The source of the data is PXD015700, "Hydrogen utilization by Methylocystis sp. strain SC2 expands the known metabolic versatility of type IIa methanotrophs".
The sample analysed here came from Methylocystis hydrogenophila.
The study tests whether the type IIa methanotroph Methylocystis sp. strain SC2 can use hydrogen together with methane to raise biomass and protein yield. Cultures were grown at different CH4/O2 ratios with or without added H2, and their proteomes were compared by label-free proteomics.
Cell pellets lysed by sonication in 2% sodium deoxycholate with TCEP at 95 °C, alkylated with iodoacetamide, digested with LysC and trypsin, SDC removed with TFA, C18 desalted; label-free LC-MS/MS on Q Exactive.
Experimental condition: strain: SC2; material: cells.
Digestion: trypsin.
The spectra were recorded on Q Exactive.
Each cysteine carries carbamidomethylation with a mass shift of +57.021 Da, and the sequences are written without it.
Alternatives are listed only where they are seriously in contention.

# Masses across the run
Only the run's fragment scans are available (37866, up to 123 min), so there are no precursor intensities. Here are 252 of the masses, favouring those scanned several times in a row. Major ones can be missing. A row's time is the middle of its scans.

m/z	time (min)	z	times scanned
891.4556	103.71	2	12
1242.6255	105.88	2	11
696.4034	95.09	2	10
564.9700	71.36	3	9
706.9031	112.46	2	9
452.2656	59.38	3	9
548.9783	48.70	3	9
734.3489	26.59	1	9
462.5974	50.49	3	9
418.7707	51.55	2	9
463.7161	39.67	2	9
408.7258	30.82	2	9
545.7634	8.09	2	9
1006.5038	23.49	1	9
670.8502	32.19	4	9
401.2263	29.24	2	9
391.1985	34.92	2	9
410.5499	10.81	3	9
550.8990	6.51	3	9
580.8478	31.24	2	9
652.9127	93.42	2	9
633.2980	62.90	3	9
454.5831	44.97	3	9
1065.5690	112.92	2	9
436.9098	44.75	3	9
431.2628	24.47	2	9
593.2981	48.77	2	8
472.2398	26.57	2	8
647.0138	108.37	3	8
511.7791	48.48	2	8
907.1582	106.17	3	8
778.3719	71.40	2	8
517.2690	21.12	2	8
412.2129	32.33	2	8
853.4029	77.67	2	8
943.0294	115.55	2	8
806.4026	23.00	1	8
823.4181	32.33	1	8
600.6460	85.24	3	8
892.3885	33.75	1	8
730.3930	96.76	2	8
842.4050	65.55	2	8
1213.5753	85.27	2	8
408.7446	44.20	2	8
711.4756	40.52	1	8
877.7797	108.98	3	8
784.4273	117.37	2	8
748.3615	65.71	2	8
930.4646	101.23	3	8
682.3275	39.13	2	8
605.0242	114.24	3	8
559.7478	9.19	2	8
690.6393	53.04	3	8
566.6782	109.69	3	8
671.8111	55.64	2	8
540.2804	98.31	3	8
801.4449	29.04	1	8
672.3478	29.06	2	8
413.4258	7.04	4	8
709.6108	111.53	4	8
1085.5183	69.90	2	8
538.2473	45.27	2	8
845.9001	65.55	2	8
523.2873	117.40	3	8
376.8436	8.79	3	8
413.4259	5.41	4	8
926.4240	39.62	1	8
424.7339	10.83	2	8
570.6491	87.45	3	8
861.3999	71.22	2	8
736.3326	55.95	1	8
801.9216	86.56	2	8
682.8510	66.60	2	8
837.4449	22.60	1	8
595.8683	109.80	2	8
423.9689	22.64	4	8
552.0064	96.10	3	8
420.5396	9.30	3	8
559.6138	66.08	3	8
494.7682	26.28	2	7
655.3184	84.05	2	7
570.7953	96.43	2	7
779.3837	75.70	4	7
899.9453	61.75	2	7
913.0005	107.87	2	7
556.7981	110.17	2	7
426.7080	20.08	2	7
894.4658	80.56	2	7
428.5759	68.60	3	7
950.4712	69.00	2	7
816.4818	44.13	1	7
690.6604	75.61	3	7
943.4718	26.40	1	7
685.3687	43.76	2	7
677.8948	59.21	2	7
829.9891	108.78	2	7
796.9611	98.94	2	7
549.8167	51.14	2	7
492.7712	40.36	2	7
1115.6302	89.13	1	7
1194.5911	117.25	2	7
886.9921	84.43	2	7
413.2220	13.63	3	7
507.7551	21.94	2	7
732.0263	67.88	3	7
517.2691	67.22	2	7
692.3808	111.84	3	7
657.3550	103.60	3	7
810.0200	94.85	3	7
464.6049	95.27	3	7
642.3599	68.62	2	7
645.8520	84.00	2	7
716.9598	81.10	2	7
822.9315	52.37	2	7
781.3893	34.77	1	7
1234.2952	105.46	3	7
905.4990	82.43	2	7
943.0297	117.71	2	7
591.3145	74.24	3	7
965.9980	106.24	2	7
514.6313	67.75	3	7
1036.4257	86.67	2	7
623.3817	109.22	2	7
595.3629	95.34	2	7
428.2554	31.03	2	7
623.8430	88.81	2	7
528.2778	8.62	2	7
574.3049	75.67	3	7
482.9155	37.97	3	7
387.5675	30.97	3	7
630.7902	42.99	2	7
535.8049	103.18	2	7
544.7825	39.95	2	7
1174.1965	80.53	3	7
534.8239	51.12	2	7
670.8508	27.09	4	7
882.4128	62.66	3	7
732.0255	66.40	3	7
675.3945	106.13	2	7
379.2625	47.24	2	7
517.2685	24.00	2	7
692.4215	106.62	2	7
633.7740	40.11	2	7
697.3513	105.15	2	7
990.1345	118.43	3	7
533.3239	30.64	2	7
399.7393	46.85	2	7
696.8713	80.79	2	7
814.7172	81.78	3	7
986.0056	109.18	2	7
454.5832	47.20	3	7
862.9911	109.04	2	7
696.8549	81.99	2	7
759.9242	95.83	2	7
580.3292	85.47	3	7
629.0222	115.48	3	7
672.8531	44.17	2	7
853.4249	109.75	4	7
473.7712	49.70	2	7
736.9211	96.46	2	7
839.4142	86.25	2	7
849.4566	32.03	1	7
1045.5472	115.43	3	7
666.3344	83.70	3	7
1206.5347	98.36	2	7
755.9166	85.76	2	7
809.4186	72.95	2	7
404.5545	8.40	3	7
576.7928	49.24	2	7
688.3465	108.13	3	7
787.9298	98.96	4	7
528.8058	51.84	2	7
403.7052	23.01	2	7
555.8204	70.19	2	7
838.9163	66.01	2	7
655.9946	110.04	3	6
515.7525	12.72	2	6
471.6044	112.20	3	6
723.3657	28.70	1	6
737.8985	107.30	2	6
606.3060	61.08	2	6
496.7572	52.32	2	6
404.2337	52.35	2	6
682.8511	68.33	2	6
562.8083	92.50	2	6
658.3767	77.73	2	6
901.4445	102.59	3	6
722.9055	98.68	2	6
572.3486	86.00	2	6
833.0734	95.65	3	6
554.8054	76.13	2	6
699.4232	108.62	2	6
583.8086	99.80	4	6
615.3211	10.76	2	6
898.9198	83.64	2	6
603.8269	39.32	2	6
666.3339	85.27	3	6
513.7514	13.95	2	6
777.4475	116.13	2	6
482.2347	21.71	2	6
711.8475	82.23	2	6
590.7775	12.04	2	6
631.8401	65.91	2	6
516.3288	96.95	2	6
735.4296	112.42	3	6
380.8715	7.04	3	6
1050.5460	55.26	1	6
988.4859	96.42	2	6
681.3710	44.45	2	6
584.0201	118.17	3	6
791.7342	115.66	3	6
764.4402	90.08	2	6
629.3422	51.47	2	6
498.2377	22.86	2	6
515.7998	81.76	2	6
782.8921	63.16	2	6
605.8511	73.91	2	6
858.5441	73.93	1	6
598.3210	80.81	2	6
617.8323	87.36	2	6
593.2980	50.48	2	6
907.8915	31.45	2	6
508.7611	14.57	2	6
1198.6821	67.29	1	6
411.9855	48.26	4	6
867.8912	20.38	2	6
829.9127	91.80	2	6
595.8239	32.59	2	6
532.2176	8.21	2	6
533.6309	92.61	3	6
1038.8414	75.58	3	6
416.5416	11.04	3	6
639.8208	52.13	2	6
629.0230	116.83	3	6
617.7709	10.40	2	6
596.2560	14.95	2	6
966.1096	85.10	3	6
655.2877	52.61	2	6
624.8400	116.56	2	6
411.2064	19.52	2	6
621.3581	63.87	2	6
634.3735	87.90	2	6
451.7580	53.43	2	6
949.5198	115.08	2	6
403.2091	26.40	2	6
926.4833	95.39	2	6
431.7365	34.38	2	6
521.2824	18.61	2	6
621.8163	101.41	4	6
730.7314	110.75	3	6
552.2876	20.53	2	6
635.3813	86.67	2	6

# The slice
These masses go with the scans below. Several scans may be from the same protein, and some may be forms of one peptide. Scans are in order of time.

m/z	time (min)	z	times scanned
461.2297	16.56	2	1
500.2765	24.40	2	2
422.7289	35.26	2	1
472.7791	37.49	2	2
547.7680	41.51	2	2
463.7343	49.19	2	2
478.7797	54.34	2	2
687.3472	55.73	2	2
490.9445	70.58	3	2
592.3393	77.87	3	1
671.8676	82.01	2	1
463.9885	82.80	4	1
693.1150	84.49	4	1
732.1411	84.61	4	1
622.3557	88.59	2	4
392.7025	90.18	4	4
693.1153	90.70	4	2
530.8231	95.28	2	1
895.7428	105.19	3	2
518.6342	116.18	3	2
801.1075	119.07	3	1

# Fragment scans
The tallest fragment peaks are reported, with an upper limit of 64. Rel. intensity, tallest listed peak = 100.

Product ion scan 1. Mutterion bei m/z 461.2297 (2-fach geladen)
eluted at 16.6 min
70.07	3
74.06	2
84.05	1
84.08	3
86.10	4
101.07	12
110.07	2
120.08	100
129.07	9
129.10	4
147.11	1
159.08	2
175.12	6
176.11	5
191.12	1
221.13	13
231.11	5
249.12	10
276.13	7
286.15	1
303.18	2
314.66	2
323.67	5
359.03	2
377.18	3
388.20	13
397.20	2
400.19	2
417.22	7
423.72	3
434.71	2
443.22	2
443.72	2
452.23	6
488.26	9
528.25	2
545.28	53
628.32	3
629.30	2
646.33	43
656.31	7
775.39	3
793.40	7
Peak annotations:
m/z 175.12: y1 +R
m/z 303.18: y2 +Q
m/z 417.22: y3 +N
m/z 488.26: y4 +A
m/z 545.28: y5 +G
m/z 646.33: y6 +T
m/z 323.67: y6++
m/z 793.40: y7 +F
m/z 397.20: y7++
m/z 129.07: b2 +GA
m/z 276.13: b3 +F
m/z 377.18: b4 +T
m/z 286.15: y2-NH3
m/z 400.19: y3-NH3
m/z 528.25: y5-NH3
m/z 628.32: y6-H2O
m/z 629.30: y6-NH3
m/z 314.66: y6-H2O++
m/z 775.39: y7-H2O
m/z 388.20: y7-H2O++
m/z 423.72: y8-H2O++
m/z 101.07: a2
m/z 452.23: precursor-H2O++
m/z 159.08: TG internal
m/z 221.13: FT-CO internal
m/z 231.11: FT-H2O internal
m/z 249.12: FT internal
m/z 74.06: T immonium
m/z 84.05: Q-NH3 immonium
m/z 120.08: F immonium
Peptide candidates: {"GAFTGANQR": 0.99}
Source protein: DNA-binding transcriptional regulator NtrC (ntrC, A0A3G8M5N9, Methylocystis rosea)

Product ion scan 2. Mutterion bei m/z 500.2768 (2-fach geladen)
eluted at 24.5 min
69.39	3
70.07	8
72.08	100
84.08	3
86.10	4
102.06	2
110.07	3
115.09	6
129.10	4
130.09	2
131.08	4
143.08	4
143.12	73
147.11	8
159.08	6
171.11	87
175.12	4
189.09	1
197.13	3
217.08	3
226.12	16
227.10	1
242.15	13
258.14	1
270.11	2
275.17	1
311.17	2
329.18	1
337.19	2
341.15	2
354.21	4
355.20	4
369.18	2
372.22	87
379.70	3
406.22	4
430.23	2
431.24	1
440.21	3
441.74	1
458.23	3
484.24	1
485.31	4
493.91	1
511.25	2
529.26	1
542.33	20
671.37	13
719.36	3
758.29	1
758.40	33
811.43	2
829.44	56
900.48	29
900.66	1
Peak annotations:
m/z 147.11: y1 +K
m/z 275.17: y2 +Q
m/z 372.22: y3 +P
m/z 485.31: y4 +L
m/z 542.33: y5 +G
m/z 671.37: y6 +E
m/z 758.40: y7 +S
m/z 379.70: y7++
m/z 829.44: y8 +A
m/z 900.48: y9 +A
m/z 171.11: b2 +VA
m/z 242.15: b3 +A
m/z 329.18: b4 +S
m/z 458.23: b5 +E
m/z 129.10: y1-H2O
m/z 130.09: y1-NH3
m/z 258.14: y2-NH3
m/z 354.21: y3-H2O
m/z 355.20: y3-NH3
m/z 811.43: y8-H2O
m/z 406.22: y8-H2O++
m/z 441.74: y9-H2O++
m/z 311.17: b4-H2O
m/z 440.21: b5-H2O
m/z 143.12: a2
m/z 430.23: a5
m/z 115.09: AA-CO internal
m/z 131.08: AS-CO internal
m/z 143.08: AA internal
m/z 159.08: AS internal
m/z 189.09: SE-CO internal
m/z 217.08: SE internal
m/z 226.12: PQ internal
m/z 70.07: P immonium
m/z 72.08: V immonium
m/z 84.08: K-NH3 immonium
m/z 86.10: L/I immonium
m/z 102.06: E immonium
Peptide candidates: {"VAASEGLPQK": 0.99}
Source protein: DNA-binding transcriptional regulator NtrC (ntrC, A0A3G8M5N9, Methylocystis rosea)

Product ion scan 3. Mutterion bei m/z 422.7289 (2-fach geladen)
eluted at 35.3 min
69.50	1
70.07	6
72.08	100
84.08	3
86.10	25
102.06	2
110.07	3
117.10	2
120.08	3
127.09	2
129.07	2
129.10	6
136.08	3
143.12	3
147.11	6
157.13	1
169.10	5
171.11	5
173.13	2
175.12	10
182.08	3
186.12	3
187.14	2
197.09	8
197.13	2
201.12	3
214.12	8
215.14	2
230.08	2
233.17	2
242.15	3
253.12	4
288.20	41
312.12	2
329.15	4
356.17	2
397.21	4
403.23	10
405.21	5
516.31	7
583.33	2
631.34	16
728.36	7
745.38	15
Peak annotations:
m/z 175.12: y1 +R
m/z 288.20: y2 +I
m/z 403.23: y3 +D
m/z 516.31: y4 +L
m/z 631.34: y5 +D
m/z 745.38: y6 +N
m/z 214.12: b2 +VN
m/z 329.15: b3 +D
m/z 728.36: y6-NH3
m/z 197.09: b2-NH3
m/z 312.12: b3-NH3
m/z 186.12: a2
m/z 230.08: ND internal
m/z 72.08: V immonium
m/z 86.10: L/I immonium
Peptide candidates: {"VNDLDIR": 0.99}
Source protein: DNA-binding transcriptional regulator NtrC (ntrC, A0A3G8M5N9, Methylocystis rosea)

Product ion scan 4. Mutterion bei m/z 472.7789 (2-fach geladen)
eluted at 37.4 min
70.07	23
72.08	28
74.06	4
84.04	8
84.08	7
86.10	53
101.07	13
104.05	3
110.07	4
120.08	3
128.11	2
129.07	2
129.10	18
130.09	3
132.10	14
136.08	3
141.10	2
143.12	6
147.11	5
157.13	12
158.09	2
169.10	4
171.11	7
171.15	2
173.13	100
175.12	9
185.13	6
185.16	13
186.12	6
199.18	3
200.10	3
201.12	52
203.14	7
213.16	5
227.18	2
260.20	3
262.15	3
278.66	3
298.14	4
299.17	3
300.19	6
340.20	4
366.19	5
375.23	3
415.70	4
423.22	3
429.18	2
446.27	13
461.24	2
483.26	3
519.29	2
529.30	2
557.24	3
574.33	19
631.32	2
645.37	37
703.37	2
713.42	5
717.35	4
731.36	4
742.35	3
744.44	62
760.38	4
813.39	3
Peak annotations:
m/z 175.12: y1 +R
m/z 262.15: y2 +S
m/z 375.23: y3 +L
m/z 446.27: y4 +A
m/z 574.33: y5 +Q
m/z 645.37: y6 +A
m/z 744.44: y7 +V
m/z 201.12: b2 +TV
m/z 300.19: b3 +V
m/z 158.09: y1-NH3
m/z 278.66: y5-H2O++
m/z 74.06: a1
m/z 173.13: a2
m/z 143.12: VA-CO internal
m/z 157.13: AL-CO internal
m/z 171.11: VA internal
m/z 185.13: AL internal
m/z 200.10: AQ internal
m/z 299.17: VAQ internal
m/z 72.08: V immonium
m/z 84.04: Q-NH3 immonium
m/z 86.10: L/I immonium
m/z 101.07: Q immonium
Peptide candidates: {"TVVAQALSR": 0.99}
Source protein: DNA-binding transcriptional regulator NtrC (ntrC, A0A3G8M5N9, Methylocystis rosea)

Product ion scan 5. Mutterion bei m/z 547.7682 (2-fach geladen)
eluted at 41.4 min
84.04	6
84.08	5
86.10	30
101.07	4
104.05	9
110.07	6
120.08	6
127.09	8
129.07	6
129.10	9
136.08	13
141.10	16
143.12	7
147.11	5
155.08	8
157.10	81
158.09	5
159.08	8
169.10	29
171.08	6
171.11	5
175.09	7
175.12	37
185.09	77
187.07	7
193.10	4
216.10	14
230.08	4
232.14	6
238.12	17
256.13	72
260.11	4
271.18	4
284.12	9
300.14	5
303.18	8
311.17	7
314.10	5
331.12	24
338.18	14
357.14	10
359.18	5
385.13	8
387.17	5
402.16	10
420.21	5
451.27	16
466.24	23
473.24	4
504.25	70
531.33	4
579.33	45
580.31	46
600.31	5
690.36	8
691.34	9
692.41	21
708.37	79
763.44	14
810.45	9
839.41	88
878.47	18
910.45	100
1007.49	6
Peak annotations:
m/z 175.12: y1 +R
m/z 338.18: y2 +Y
m/z 451.27: y3 +I
m/z 580.31: y4 +E
m/z 708.37: y5 +Q
m/z 839.41: y6 +M
m/z 420.21: y6++
m/z 910.45: y7 +A
m/z 1007.49: y8 +P
m/z 504.25: y8++
m/z 185.09: b2 +SP
m/z 256.13: b3 +A
m/z 387.17: b4 +M
m/z 158.09: y1-NH3
m/z 690.36: y5-H2O
m/z 691.34: y5-NH3
m/z 238.12: b3-H2O
m/z 157.10: a2
m/z 359.18: a4
m/z 141.10: PA-CO internal
m/z 169.10: PA internal
m/z 260.11: MQ internal
m/z 300.14: PAM internal
m/z 84.04: E-H2O immonium
m/z 86.10: L/I immonium
m/z 101.07: Q immonium
m/z 104.05: M immonium
m/z 136.08: Y immonium
Peptide candidates: {"SPAMQEIYR": 0.99}
Source protein: DNA-binding transcriptional regulator NtrC (ntrC, A0A3G8M5N9, Methylocystis rosea)
Probable co-eluting peptide: TNDAIIYAGR/2 at m/z 547.28, with b2 216.10, y2 232.14, y3 303.18, b3 331.12, b4 402.16, y4 466.24, y5 579.33, y6 692.41, y7 763.44, y8 878.47

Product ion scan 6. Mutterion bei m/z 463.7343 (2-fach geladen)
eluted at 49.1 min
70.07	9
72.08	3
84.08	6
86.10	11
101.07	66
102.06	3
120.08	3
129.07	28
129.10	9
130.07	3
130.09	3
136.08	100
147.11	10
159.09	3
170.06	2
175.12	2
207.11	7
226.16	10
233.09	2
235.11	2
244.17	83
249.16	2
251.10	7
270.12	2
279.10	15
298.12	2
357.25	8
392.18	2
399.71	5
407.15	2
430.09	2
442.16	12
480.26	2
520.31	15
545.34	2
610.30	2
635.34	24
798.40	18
Peak annotations:
m/z 147.11: y1 +K
m/z 244.17: y2 +P
m/z 357.25: y3 +L
m/z 520.31: y4 +Y
m/z 635.34: y5 +D
m/z 798.40: y6 +Y
m/z 399.71: y6++
m/z 129.07: b2 +GA
m/z 407.15: b4 +YD
m/z 129.10: y1-H2O
m/z 130.09: y1-NH3
m/z 226.16: y2-H2O
m/z 101.07: a2
m/z 207.11: AY-CO internal
m/z 235.11: AY internal
m/z 251.10: YD-CO internal
m/z 279.10: YD internal
m/z 392.18: DYL internal
m/z 442.16: YDY internal
m/z 70.07: P immonium
m/z 84.08: K-NH3 immonium
m/z 86.10: L/I immonium
m/z 136.08: Y immonium
Peptide candidates: {"GAYDYLPK": 0.99}
Source protein: DNA-binding transcriptional regulator NtrC (ntrC, A0A3G8M5N9, Methylocystis rosea)

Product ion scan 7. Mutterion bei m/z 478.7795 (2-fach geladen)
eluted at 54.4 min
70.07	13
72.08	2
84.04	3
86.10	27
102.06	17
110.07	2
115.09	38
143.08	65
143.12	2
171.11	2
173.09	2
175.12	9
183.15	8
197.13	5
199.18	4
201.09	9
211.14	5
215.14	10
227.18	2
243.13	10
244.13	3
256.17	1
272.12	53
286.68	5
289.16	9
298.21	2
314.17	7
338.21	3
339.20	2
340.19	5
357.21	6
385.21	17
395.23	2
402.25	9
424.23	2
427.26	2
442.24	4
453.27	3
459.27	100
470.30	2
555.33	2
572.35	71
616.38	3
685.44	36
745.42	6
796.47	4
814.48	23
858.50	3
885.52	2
Peak annotations:
m/z 175.12: y1 +R
m/z 289.16: y2 +N
m/z 402.25: y3 +L
m/z 459.27: y4 +G
m/z 572.35: y5 +L
m/z 286.68: y5++
m/z 685.44: y6 +L
m/z 814.48: y7 +E
m/z 885.52: y8 +A
m/z 143.08: b2 +AA
m/z 272.12: b3 +E
m/z 385.21: b4 +L
m/z 442.24: y4-NH3
m/z 555.33: y5-NH3
m/z 796.47: y7-H2O
m/z 115.09: a2
m/z 244.13: a3
m/z 357.21: a4
m/z 143.12: LG-CO internal
m/z 171.11: LG internal
m/z 173.09: AE-CO internal
m/z 199.18: LL-CO internal
m/z 201.09: AE internal
m/z 215.14: EL-CO internal
m/z 227.18: LL internal
m/z 243.13: EL internal
m/z 314.17: AEL internal
m/z 427.26: AELL internal
m/z 84.04: E-H2O immonium
m/z 86.10: L/I immonium
m/z 102.06: E immonium
Peptide candidates: {"AAELLGLNR": 0.99}
Source protein: DNA-binding transcriptional regulator NtrC (ntrC, A0A3G8M5N9, Methylocystis rosea)

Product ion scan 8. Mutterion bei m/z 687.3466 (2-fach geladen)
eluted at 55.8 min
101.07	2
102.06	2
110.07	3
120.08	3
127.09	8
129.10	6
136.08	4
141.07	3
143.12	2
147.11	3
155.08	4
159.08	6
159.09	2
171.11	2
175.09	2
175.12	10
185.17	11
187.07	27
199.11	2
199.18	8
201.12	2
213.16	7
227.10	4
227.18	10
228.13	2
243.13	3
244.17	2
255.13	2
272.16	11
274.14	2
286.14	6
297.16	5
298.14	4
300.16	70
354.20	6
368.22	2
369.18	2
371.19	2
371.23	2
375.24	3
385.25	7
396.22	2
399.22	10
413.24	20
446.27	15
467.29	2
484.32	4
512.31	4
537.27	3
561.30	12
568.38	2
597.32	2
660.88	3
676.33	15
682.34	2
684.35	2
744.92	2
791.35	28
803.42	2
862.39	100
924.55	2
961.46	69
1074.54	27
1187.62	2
Peak annotations:
m/z 175.12: y1 +R
m/z 375.24: y3 +SI
m/z 446.27: y4 +A
m/z 561.30: y5 +D
m/z 676.33: y6 +D
m/z 791.35: y7 +D
m/z 862.39: y8 +A
m/z 961.46: y9 +V
m/z 1074.54: y10 +L
m/z 1187.62: y11 +I
m/z 187.07: b2 +GE
m/z 300.16: b3 +I
m/z 413.24: b4 +L
m/z 512.31: b5 +V
m/z 159.08: a2
m/z 272.16: a3
m/z 385.25: a4
m/z 143.12: VA-CO internal
m/z 171.11: VA internal
m/z 185.17: LV-CO internal
m/z 199.18: IL-CO internal
m/z 201.12: SI internal
m/z 213.16: LV internal
m/z 227.18: IL internal
m/z 243.13: EI internal
m/z 286.14: VAD internal
m/z 399.22: LVAD internal
m/z 102.06: E immonium
Peptide candidates: {"GEILVADDDASIR": 0.99}
Source protein: DNA-binding transcriptional regulator NtrC (ntrC, A0A3G8M5N9, Methylocystis rosea)

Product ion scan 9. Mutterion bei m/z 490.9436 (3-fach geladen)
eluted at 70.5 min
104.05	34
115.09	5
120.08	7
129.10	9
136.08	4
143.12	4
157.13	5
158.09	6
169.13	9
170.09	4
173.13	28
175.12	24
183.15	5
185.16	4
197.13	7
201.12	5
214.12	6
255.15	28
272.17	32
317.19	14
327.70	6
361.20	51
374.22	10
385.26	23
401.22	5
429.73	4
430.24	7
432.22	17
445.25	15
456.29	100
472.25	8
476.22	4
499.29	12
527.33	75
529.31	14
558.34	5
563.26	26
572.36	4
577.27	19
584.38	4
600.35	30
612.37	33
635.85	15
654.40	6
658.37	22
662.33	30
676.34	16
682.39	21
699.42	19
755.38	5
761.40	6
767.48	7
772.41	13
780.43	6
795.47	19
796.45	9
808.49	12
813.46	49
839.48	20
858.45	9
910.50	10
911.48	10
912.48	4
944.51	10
Peak annotations:
m/z 175.12: y1 +R
m/z 272.17: y2 +P
m/z 385.26: y3 +I
m/z 456.29: y4 +A
m/z 527.33: y5 +A
m/z 658.37: y6 +M
m/z 772.41: y7 +N
m/z 430.24: b4
m/z 529.31: b5 +V
m/z 600.35: b6 +A
m/z 699.42: b7 +V
m/z 813.46: b8 +N
m/z 944.51: b9 +M
m/z 158.09: y1-NH3
m/z 255.15: y2-NH3
m/z 755.38: y7-NH3
m/z 682.39: b7-NH3
m/z 572.36: a6
m/z 214.12: VN internal
m/z 401.22: GPFV internal
m/z 104.05: M immonium
m/z 120.08: F immonium
Peptide candidates: {"KGPFVAVNMAAIPR": 0.99}
Source protein: DNA-binding transcriptional regulator NtrC (ntrC, A0A3G8M5N9, Methylocystis rosea)

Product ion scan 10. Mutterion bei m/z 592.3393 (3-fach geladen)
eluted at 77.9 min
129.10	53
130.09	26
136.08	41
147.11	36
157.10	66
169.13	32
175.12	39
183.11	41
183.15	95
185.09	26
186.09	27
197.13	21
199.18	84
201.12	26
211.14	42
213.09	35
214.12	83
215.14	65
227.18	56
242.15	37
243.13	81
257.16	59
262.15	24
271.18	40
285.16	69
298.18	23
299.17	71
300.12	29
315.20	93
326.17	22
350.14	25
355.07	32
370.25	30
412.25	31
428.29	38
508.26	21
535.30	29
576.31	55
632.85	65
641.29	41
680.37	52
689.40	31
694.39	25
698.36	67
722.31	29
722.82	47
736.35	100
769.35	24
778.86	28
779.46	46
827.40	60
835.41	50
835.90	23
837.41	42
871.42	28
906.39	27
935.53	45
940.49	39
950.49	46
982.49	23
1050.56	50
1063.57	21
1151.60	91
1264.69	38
Peak annotations:
m/z 147.11: y1 +K
m/z 315.20: y3 +PA
m/z 428.29: y4 +I
m/z 680.37: y6 +HD
m/z 935.53: y9 +GVV
m/z 1050.56: y10 +D
m/z 1151.60: y11 +T
m/z 576.31: y11++
m/z 1264.69: y12 +L
m/z 632.85: y12++
m/z 689.40: y13++ +L
m/z 157.10: b2 +VG
m/z 214.12: b3 +G
m/z 285.16: b4 +A
m/z 130.09: y1-NH3
m/z 201.12: y2-NH3
m/z 298.18: y3-NH3
m/z 129.10: a2
m/z 257.16: a4
m/z 186.09: GGA internal
m/z 242.15: GAI internal
m/z 299.17: GGAI internal
m/z 326.17: DIP internal
Peptide candidates: {"VGGAILLTDGVVHDIPAK": 0.99}
Source protein: Glutamine amidotransferase domain-containing protein (EHO51_06735, A0A3G8M3E9, Methylocystis rosea)

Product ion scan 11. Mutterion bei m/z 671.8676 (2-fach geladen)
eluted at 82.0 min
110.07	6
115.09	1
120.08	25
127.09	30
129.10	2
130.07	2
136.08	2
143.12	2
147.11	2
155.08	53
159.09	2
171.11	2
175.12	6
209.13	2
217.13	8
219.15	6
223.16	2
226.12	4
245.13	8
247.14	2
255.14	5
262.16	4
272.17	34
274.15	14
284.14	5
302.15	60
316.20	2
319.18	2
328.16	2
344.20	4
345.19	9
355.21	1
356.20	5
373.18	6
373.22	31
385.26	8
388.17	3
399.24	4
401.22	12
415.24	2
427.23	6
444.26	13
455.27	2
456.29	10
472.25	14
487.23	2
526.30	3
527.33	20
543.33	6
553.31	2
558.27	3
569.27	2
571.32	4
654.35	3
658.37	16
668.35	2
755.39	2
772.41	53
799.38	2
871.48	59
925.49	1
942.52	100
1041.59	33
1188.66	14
Compared with scan 9, the neutral mass is about 128.09 Da lighter. Shared peaks include scan 9's y1, y2, y3, y4, y5, y6 and y7. Moved by the same mass: that scan's b4 to 302.15 (b3 here), b5 to 401.22 (b4 here), b6 to 472.25 (b5 here), b7 to 571.32 (b6 here).
Peak annotations:
m/z 175.12: y1 +R
m/z 272.17: y2 +P
m/z 385.26: y3 +I
m/z 456.29: y4 +A
m/z 527.33: y5 +A
m/z 658.37: y6 +M
m/z 772.41: y7 +N
m/z 871.48: y8 +V
m/z 942.52: y9 +A
m/z 1041.59: y10 +V
m/z 1188.66: y11 +F
m/z 155.08: b2 +GP
m/z 302.15: b3 +F
m/z 401.22: b4 +V
m/z 472.25: b5 +A
m/z 571.32: b6 +V
m/z 255.14: y2-NH3
m/z 755.39: y7-NH3
m/z 925.49: y9-NH3
m/z 284.14: b3-H2O
m/z 553.31: b6-H2O
m/z 668.35: b7-NH3
m/z 799.38: b8-NH3
m/z 127.09: a2
m/z 274.15: a3
m/z 373.22: a4
m/z 444.26: a5
m/z 543.33: a6
m/z 143.12: VA-CO internal
m/z 171.11: VA internal
m/z 217.13: PF-CO internal
m/z 219.15: FV-CO internal
m/z 245.13: PF internal
m/z 247.14: FV internal
m/z 344.20: PFV internal
m/z 388.17: NMAA internal
m/z 415.24: PFVA internal
m/z 120.08: F immonium
Peptide candidates: {"GPFVAVNMAAIPR": 0.99}
Source protein: DNA-binding transcriptional regulator NtrC (ntrC, A0A3G8M5N9, Methylocystis rosea)

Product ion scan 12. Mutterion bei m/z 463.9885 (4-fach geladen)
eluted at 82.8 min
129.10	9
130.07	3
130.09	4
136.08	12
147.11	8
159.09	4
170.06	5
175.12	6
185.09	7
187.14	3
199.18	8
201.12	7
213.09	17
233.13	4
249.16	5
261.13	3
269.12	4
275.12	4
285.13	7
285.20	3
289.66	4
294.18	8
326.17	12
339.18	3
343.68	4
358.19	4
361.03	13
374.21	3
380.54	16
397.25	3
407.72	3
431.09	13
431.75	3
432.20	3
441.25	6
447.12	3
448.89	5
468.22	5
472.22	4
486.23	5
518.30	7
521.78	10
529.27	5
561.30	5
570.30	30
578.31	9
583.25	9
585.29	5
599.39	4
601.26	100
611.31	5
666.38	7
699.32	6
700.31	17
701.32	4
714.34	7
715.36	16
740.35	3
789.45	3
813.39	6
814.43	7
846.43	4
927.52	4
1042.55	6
Peak annotations:
m/z 147.11: y1 +K
m/z 294.18: y2 +F
m/z 441.25: y3 +F
m/z 578.31: y4 +H
m/z 289.66: y4++
m/z 715.36: y5 +H
m/z 358.19: y5++
m/z 814.43: y6 +V
m/z 407.72: y6++
m/z 927.52: y7 +L
m/z 1042.55: y8 +D
m/z 521.78: y8++
m/z 570.30: y9++ +P
m/z 380.54: y9+++
m/z 486.23: b4
m/z 601.26: b5 +D
m/z 714.34: b6 +I
m/z 129.10: y1-H2O
m/z 130.09: y1-NH3
m/z 561.30: y9-H2O++
m/z 269.12: b2-NH3
m/z 339.18: b3-H2O
m/z 468.22: b4-H2O
m/z 583.25: b5-H2O
m/z 185.09: PD-CO internal
m/z 213.09: PD internal
m/z 275.12: HH internal
m/z 285.13: HF internal
m/z 326.17: DIP internal
m/z 432.20: HFF internal
Peptide candidates: {"ERAEDIPDLVHHFFK": 0.99}
Source protein: DNA-binding transcriptional regulator NtrC (ntrC, A0A3G8M5N9, Methylocystis rosea)

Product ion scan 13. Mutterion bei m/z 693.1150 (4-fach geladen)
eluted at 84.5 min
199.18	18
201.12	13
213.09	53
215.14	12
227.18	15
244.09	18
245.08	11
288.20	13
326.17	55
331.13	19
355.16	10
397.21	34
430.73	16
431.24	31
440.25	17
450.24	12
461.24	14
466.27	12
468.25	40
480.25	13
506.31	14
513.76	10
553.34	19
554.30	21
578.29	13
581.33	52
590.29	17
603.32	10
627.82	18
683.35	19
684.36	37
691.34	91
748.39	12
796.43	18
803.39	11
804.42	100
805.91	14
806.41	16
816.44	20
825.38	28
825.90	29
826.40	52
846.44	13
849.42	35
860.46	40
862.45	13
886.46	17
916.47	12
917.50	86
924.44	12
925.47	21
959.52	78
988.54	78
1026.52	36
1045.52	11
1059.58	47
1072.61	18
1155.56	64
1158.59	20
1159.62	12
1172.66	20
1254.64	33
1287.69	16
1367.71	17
Peak annotations:
m/z 288.20: y2 +IR
m/z 554.30: y4 +HE
m/z 683.35: y5 +E
m/z 796.43: y6 +L
m/z 925.47: y7 +E
m/z 1026.52: y8 +T
m/z 513.76: y8++
m/z 1155.56: y9 +E
m/z 578.29: y9++
m/z 1254.64: y10 +V
m/z 627.82: y10++
m/z 1367.71: y11 +L
m/z 684.36: y11++
m/z 748.39: y12++ +Q
m/z 805.91: y13++ +D
m/z 849.42: y14++ +S
m/z 862.45: y22+++
m/z 506.31: b5
m/z 860.46: b8 +PQE
m/z 430.73: b8++
m/z 959.52: b9 +V
m/z 1072.61: b10 +I
m/z 331.13: SDQ internal
m/z 355.16: PQE internal
m/z 806.41: y13++ isotope
Peptide candidates: {"LAALHPQEVISDQLVETELEHEIR": 0.99}
Source protein: DNA-binding transcriptional regulator NtrC (ntrC, A0A3G8M5N9, Methylocystis rosea)

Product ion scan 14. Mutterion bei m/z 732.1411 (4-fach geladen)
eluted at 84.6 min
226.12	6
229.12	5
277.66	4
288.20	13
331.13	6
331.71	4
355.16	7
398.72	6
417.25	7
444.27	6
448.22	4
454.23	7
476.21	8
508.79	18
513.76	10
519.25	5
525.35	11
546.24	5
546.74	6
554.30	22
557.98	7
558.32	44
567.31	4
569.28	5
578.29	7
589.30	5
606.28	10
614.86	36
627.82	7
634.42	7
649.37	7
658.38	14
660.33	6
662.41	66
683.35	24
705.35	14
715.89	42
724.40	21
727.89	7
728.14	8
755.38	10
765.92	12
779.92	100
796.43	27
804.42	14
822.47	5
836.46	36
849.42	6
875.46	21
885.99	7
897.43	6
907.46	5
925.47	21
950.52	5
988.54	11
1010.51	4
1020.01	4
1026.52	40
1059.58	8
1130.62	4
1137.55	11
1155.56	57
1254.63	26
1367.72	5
Relative to scan 13, this peptide measures about 156.10 Da heavier. The peaks in common include scan 13's y8, y8++, y9, y9++, y10, y10++, y11 and y14++. Shifted by that mass, divided by the ion's charge: scan 13's b5 to 662.41 (b6 here), b8++ to 508.79 (b9++ here).
Peak annotations:
m/z 288.20: y2 +IR
m/z 417.25: y3 +E
m/z 554.30: y4 +H
m/z 277.66: y4++
m/z 683.35: y5 +E
m/z 796.43: y6 +L
m/z 398.72: y6++
m/z 925.47: y7 +E
m/z 1026.52: y8 +T
m/z 513.76: y8++
m/z 1155.56: y9 +E
m/z 578.29: y9++
m/z 1254.63: y10 +V
m/z 627.82: y10++
m/z 1367.72: y11 +L
m/z 849.42: y14++ +SDQ
m/z 1020.01: y17++ +EVI
m/z 755.38: y19+++ +PQ
m/z 525.35: b5
m/z 662.41: b6 +H
m/z 331.71: b6++
m/z 444.27: b8++ +PQ
m/z 508.79: b9++ +E
m/z 558.32: b10++ +V
m/z 614.86: b11++ +I
m/z 658.38: b12++ +S
m/z 715.89: b13++ +D
m/z 779.92: b14++ +Q
m/z 836.46: b15++ +L
m/z 557.98: b15+++
m/z 885.99: b16++ +V
m/z 950.52: b17++ +E
m/z 907.46: y7-H2O
m/z 1137.55: y9-H2O
m/z 569.28: y9-H2O++
m/z 649.37: b12-H2O++
m/z 634.42: a6
m/z 727.89: precursor-NH3++++
m/z 226.12: PQ internal
m/z 229.12: EV internal
m/z 331.13: SDQ internal
m/z 355.16: PQE internal
m/z 454.23: PQEV internal
m/z 567.31: PQEVI internal
m/z 728.14: precursor-NH3++++ isotope
Peptide candidates: {"RLAALHPQEVISDQLVETELEHEIR": 0.99}
Source protein: DNA-binding transcriptional regulator NtrC (ntrC, A0A3G8M5N9, Methylocystis rosea)
Probable co-eluting peptide: DAFAALAVVSASGER/2 at m/z 732.38, with y4 448.22, b5 476.21, y5 519.25, b6 589.30, y6 606.28, b7 660.33, y7 705.35, y8 804.42, y9 875.46, y10 988.54, y11 1059.58, y12 1130.62

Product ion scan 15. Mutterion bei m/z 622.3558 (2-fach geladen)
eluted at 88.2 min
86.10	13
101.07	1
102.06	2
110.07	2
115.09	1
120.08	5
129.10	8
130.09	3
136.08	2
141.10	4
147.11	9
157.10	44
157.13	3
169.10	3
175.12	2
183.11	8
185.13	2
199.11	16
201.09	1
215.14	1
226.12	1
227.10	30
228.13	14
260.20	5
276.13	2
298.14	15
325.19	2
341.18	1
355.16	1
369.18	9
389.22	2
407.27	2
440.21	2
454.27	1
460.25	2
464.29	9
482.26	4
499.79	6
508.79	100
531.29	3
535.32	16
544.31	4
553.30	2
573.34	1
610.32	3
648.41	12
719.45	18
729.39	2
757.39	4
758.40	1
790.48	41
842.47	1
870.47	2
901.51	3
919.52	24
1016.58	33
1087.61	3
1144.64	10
Peak annotations: no ion series assigned
Peptide candidates: no reliable match

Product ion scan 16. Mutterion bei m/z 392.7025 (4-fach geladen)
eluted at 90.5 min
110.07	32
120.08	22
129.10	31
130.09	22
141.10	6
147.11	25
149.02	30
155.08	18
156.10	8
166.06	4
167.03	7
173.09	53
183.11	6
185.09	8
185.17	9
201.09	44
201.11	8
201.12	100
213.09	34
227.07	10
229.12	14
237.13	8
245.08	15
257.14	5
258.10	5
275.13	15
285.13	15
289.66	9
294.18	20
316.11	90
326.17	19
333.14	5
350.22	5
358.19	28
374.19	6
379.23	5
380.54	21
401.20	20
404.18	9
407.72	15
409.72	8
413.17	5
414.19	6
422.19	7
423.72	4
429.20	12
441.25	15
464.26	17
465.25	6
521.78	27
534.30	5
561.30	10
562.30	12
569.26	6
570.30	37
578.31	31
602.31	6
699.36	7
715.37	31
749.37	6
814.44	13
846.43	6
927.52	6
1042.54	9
Compared with scan 12, the neutral mass is about 285.14 Da lighter. Shared peaks include scan 12's y5++, y6, y6++, y7, y8, y8++, y9++ and y9+++. Moved by the same mass: scan 12's b4 to 201.09 (b2 here), b5 to 316.11 (b3 here), b6 to 429.20 (b4 here).
Peak annotations:
m/z 147.11: y1 +K
m/z 294.18: y2 +F
m/z 441.25: y3 +F
m/z 578.31: y4 +H
m/z 289.66: y4++
m/z 715.37: y5 +H
m/z 358.19: y5++
m/z 814.44: y6 +V
m/z 407.72: y6++
m/z 927.52: y7 +L
m/z 464.26: y7++
m/z 1042.54: y8 +D
m/z 521.78: y8++
m/z 570.30: y9++ +P
m/z 380.54: y9+++
m/z 201.09: b2 +AE
m/z 316.11: b3 +D
m/z 429.20: b4 +I
m/z 129.10: y1-H2O
m/z 130.09: y1-NH3
m/z 561.30: y9-H2O++
m/z 173.09: a2
m/z 401.20: a4
m/z 185.09: PD-CO internal
m/z 201.12: DI-CO internal
m/z 213.09: PD internal
m/z 227.07: ED-H2O internal
m/z 229.12: DI internal
m/z 237.13: VH internal
m/z 245.08: ED internal
m/z 257.14: HF-CO internal
m/z 275.13: HH internal
m/z 285.13: HF internal
m/z 326.17: DIP internal
m/z 350.22: LVH internal
m/z 374.19: VHH internal
m/z 422.19: HHF internal
m/z 465.25: DLVH internal
m/z 562.30: PDLVH internal
m/z 569.26: HHFF internal
m/z 699.36: PDLVHH internal
m/z 110.07: H immonium
m/z 120.08: F immonium
Peptide candidates: {"AEDIPDLVHHFFK": 0.99}
Source protein: DNA-binding transcriptional regulator NtrC (ntrC, A0A3G8M5N9, Methylocystis rosea)

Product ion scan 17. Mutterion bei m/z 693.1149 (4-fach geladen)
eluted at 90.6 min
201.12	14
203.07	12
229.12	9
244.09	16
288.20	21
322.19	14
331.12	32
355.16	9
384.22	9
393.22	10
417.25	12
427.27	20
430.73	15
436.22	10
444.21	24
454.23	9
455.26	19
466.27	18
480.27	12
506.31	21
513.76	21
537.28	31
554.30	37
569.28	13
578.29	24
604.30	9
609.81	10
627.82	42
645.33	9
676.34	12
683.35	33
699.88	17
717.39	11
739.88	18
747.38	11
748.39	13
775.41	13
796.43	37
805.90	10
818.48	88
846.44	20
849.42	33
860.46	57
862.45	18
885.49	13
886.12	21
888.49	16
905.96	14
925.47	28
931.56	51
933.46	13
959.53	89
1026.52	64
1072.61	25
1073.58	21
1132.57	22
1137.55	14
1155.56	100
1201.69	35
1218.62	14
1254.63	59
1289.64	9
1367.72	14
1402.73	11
Same precursor as scan 13, but 6 min later. The peaks in common include that scan's y9++, y10, y10++, y11, y12++, y13++, y14++ and y22+++.
Peak annotations:
m/z 288.20: y2 +IR
m/z 417.25: y3 +E
m/z 554.30: y4 +H
m/z 683.35: y5 +E
m/z 796.43: y6 +L
m/z 925.47: y7 +E
m/z 1026.52: y8 +T
m/z 513.76: y8++
m/z 1155.56: y9 +E
m/z 578.29: y9++
m/z 1254.63: y10 +V
m/z 627.82: y10++
m/z 1367.72: y11 +L
m/z 748.39: y12++ +Q
m/z 805.90: y13++ +D
m/z 849.42: y14++ +S
m/z 905.96: y15++ +I
m/z 1132.57: y19++
m/z 862.45: y22+++ +ALH
m/z 886.12: y23+++ +A
m/z 506.31: b5
m/z 860.46: b8 +PQE
m/z 430.73: b8++
m/z 959.53: b9 +V
m/z 480.27: b9++
m/z 1072.61: b10 +I
m/z 1402.73: b13 +SDQ
m/z 454.23: y7-H2O++
m/z 1137.55: y9-H2O
m/z 569.28: y9-H2O++
m/z 739.88: y12-NH3++
m/z 201.12: IS internal
m/z 203.07: SD internal
m/z 229.12: EV internal
m/z 244.09: DQ internal
m/z 322.19: ALH internal
m/z 331.12: SDQ internal
m/z 355.16: PQE internal
m/z 393.22: AALH internal
m/z 444.21: ISDQ internal
Peptide candidates: {"LAALHPQEVISDQLVETELEHEIR": 0.99}
Source protein: DNA-binding transcriptional regulator NtrC (ntrC, A0A3G8M5N9, Methylocystis rosea)

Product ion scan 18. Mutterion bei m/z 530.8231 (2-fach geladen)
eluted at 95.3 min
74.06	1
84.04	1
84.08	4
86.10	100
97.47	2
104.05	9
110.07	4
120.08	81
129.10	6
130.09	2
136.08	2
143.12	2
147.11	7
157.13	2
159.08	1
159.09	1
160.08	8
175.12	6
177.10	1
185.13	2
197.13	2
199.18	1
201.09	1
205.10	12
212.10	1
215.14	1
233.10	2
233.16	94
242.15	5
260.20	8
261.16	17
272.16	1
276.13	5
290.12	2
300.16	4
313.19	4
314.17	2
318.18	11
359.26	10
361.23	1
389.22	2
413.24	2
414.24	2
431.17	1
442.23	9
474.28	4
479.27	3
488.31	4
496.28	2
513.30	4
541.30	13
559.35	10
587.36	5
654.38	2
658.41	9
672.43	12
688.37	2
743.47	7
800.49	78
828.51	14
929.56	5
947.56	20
Peak annotations:
m/z 147.11: y1 +K
m/z 260.20: y2 +L
m/z 359.26: y3 +V
m/z 488.31: y4 +E
m/z 559.35: y5 +A
m/z 672.43: y6 +L
m/z 743.47: y7 +A
m/z 800.49: y8 +G
m/z 947.56: y9 +F
m/z 474.28: y9++
m/z 261.16: b2 +LF
m/z 318.18: b3 +G
m/z 389.22: b4 +A
m/z 129.10: y1-H2O
m/z 130.09: y1-NH3
m/z 233.16: a2
m/z 157.13: AL-CO internal
m/z 177.10: FG-CO internal
m/z 185.13: AL internal
m/z 201.09: AE internal
m/z 205.10: FG internal
m/z 242.15: GAL internal
m/z 276.13: FGA internal
m/z 300.16: AEV internal
m/z 313.19: GALA internal
m/z 314.17: LAE internal
m/z 413.24: LAEV internal
m/z 84.04: E-H2O immonium
m/z 84.08: K-NH3 immonium
m/z 86.10: L/I immonium
m/z 120.08: F immonium
Peptide candidates: {"LFGALAEVLK": 0.99}
Source protein: Glutamine amidotransferase domain-containing protein (EHO51_06735, A0A3G8M3E9, Methylocystis rosea)

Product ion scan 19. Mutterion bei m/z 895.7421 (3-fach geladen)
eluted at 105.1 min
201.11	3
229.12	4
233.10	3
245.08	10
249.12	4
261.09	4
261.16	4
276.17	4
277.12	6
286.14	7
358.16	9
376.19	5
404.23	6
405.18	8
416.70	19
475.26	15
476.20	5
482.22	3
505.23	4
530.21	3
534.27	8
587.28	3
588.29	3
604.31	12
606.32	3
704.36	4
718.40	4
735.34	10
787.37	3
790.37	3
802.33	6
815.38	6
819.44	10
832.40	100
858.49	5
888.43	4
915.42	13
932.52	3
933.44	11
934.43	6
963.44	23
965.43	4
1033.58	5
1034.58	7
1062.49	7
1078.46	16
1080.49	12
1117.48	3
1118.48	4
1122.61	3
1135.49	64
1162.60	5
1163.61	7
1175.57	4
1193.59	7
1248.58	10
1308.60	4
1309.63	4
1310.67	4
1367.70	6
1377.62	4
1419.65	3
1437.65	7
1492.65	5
Peak annotations:
m/z 276.17: y2 +TR
m/z 404.23: y3 +Q
m/z 475.26: y4 +A
m/z 604.31: y5 +E
m/z 735.34: y6 +M
m/z 832.40: y7 +P
m/z 416.70: y7++
m/z 963.44: y8 +M
m/z 482.22: y8++
m/z 1078.46: y9 +D
m/z 1135.49: y10 +G
m/z 1248.58: y11 +I
m/z 1377.62: y12 +E
m/z 1492.65: y13 +D
m/z 277.12: b2 +FE
m/z 405.18: b3 +Q
m/z 933.44: b9
m/z 1080.49: b10 +F
m/z 1193.59: b11 +L
m/z 1308.60: b12 +D
m/z 1437.65: b13 +E
m/z 587.28: y5-NH3
m/z 815.38: y7-NH3
m/z 1117.48: y10-H2O
m/z 802.33: b8-H2O
m/z 915.42: b9-H2O
m/z 1062.49: b10-H2O
m/z 1175.57: b11-H2O
m/z 1419.65: b13-H2O
m/z 249.12: a2
m/z 229.12: LD internal
m/z 233.10: ME-CO internal
m/z 245.08: DE internal
m/z 261.09: ME internal
m/z 261.16: LF internal
m/z 286.14: IGD internal
m/z 358.16: LDE internal
m/z 376.19: FLD internal
m/z 505.23: FLDE internal
Peptide candidates: {"FEQAEGGTLFLDEIGDMPMEAQTR": 0.99}
Source protein: DNA-binding transcriptional regulator NtrC (ntrC, A0A3G8M5N9, Methylocystis rosea)

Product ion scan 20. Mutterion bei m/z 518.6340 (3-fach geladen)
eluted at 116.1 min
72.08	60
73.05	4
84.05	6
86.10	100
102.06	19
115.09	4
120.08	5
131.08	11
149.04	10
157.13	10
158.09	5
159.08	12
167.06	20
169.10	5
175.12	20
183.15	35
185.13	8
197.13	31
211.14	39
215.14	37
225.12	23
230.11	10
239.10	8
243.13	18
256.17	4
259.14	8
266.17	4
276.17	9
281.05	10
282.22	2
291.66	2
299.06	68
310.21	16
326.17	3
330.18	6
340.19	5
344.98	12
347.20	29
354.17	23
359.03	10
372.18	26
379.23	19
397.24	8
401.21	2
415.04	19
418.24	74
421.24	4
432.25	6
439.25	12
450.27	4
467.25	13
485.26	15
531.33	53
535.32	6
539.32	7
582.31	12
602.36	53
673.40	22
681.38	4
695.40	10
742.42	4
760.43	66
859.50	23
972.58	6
Peak annotations:
m/z 175.12: y1 +R
m/z 276.17: y2 +T
m/z 347.20: y3 +A
m/z 418.24: y4 +A
m/z 531.33: y5 +L
m/z 266.17: y5++
m/z 602.36: y6 +A
m/z 673.40: y7 +A
m/z 760.43: y8 +S
m/z 859.50: y9 +V
m/z 972.58: y10 +L
m/z 535.32: y11++ +P
m/z 243.13: b2 +EI
m/z 372.18: b3 +E
m/z 485.26: b4 +I
m/z 582.31: b5 +P
m/z 695.40: b6 +L
m/z 158.09: y1-NH3
m/z 259.14: y2-NH3
m/z 330.18: y3-NH3
m/z 401.21: y4-NH3
m/z 742.42: y8-H2O
m/z 225.12: b2-H2O
m/z 354.17: b3-H2O
m/z 467.25: b4-H2O
m/z 102.06: a1
m/z 215.14: a2
m/z 131.08: SA-CO internal
m/z 157.13: AL-CO internal
m/z 159.08: SA internal
m/z 183.15: IP-CO internal
m/z 185.13: AL internal
m/z 211.14: IP internal
m/z 230.11: SAA internal
m/z 256.17: AAL internal
m/z 310.21: PLV internal
m/z 340.19: EIP internal
m/z 397.24: PLVS internal
m/z 539.32: PLVSAA internal
m/z 72.08: V immonium
m/z 84.05: E-H2O immonium
m/z 86.10: L/I immonium
Peptide candidates: {"EIEIPLVSAALAATR": 0.99}
Source protein: DNA-binding transcriptional regulator NtrC (ntrC, A0A3G8M5N9, Methylocystis rosea)

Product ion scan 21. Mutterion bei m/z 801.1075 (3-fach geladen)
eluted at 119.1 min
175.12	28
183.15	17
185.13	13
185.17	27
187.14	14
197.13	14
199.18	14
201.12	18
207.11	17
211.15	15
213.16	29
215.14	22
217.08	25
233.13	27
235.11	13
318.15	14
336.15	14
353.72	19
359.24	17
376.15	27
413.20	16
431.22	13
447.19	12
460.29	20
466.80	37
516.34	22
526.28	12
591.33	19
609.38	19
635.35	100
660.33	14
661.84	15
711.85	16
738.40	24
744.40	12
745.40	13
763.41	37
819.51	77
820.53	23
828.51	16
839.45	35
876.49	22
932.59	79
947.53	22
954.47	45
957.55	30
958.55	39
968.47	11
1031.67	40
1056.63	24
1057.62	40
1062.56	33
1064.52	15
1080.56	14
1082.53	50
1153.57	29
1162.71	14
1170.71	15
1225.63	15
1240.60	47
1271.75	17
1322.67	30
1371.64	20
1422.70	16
Peak annotations:
m/z 175.12: y1 +R
m/z 359.24: y3 +AI
m/z 460.29: y4 +T
m/z 591.33: y5 +M
m/z 738.40: y6 +F
m/z 839.45: y7 +T
m/z 609.38: b5
m/z 353.72: b6++ +P
m/z 819.51: b7 +I
m/z 932.59: b8 +I
m/z 466.80: b8++
m/z 1031.67: b9 +V
m/z 516.34: b9++
m/z 1162.71: b10 +M
m/z 1064.52: y9-NH3
Peptide candidates: {"LRPELPIIVMSAQNTFMTAIR": 0.99}
Source protein: DNA-binding transcriptional regulator NtrC (ntrC, A0A3G8M5N9, Methylocystis rosea)

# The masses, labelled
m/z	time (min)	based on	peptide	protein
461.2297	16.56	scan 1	GAFTGANQR	ntrC
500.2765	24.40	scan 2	VAASEGLPQK	ntrC
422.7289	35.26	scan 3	VNDLDIR	ntrC
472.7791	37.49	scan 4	TVVAQALSR	ntrC
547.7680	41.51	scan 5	SPAMQEIYR	ntrC
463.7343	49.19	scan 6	GAYDYLPK	ntrC
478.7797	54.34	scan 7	AAELLGLNR	ntrC
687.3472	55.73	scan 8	GEILVADDDASIR	ntrC
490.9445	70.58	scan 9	KGPFVAVNMAAIPR	ntrC
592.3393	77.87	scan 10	VGGAILLTDGVVHDIPAK	Glutamine amidotransferase domain-containing protein (A0A3G8M3E9)
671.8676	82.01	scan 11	GPFVAVNMAAIPR	ntrC
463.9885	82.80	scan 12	ERAEDIPDLVHHFFK	ntrC
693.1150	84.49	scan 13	LAALHPQEVISDQLVETELEHEIR	ntrC
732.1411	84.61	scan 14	RLAALHPQEVISDQLVETELEHEIR	ntrC
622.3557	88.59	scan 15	unassigned	-
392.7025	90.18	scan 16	AEDIPDLVHHFFK	ntrC
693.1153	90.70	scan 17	LAALHPQEVISDQLVETELEHEIR	ntrC
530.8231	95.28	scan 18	LFGALAEVLK	Glutamine amidotransferase domain-containing protein (A0A3G8M3E9)
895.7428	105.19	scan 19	FEQAEGGTLFLDEIGDMPMEAQTR	ntrC
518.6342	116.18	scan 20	EIEIPLVSAALAATR	ntrC
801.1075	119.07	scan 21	LRPELPIIVMSAQNTFMTAIR	ntrC

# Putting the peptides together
- Scans 1, 2, 3, 4, 5, 6, 7, 8, 9, 11, 12, 13, 14, 16, 17, 19, 20 and 21: 17 peptides of DNA-binding transcriptional regulator NtrC (ntrC, A0A3G8M5N9, Methylocystis rosea). These scans cover residues 4-25, 72-92, 97-104, 143-151, 188-201, 214-222, 227-250, 312-336, 364-388, 443-457, 463-471 and 478-484 of its 490 residues.
- Scans 10 and 18: 2 peptides of Glutamine amidotransferase domain-containing protein (EHO51_06735, A0A3G8M3E9, Methylocystis rosea). These scans cover residues 125-134 and 141-158 of its 692 residues.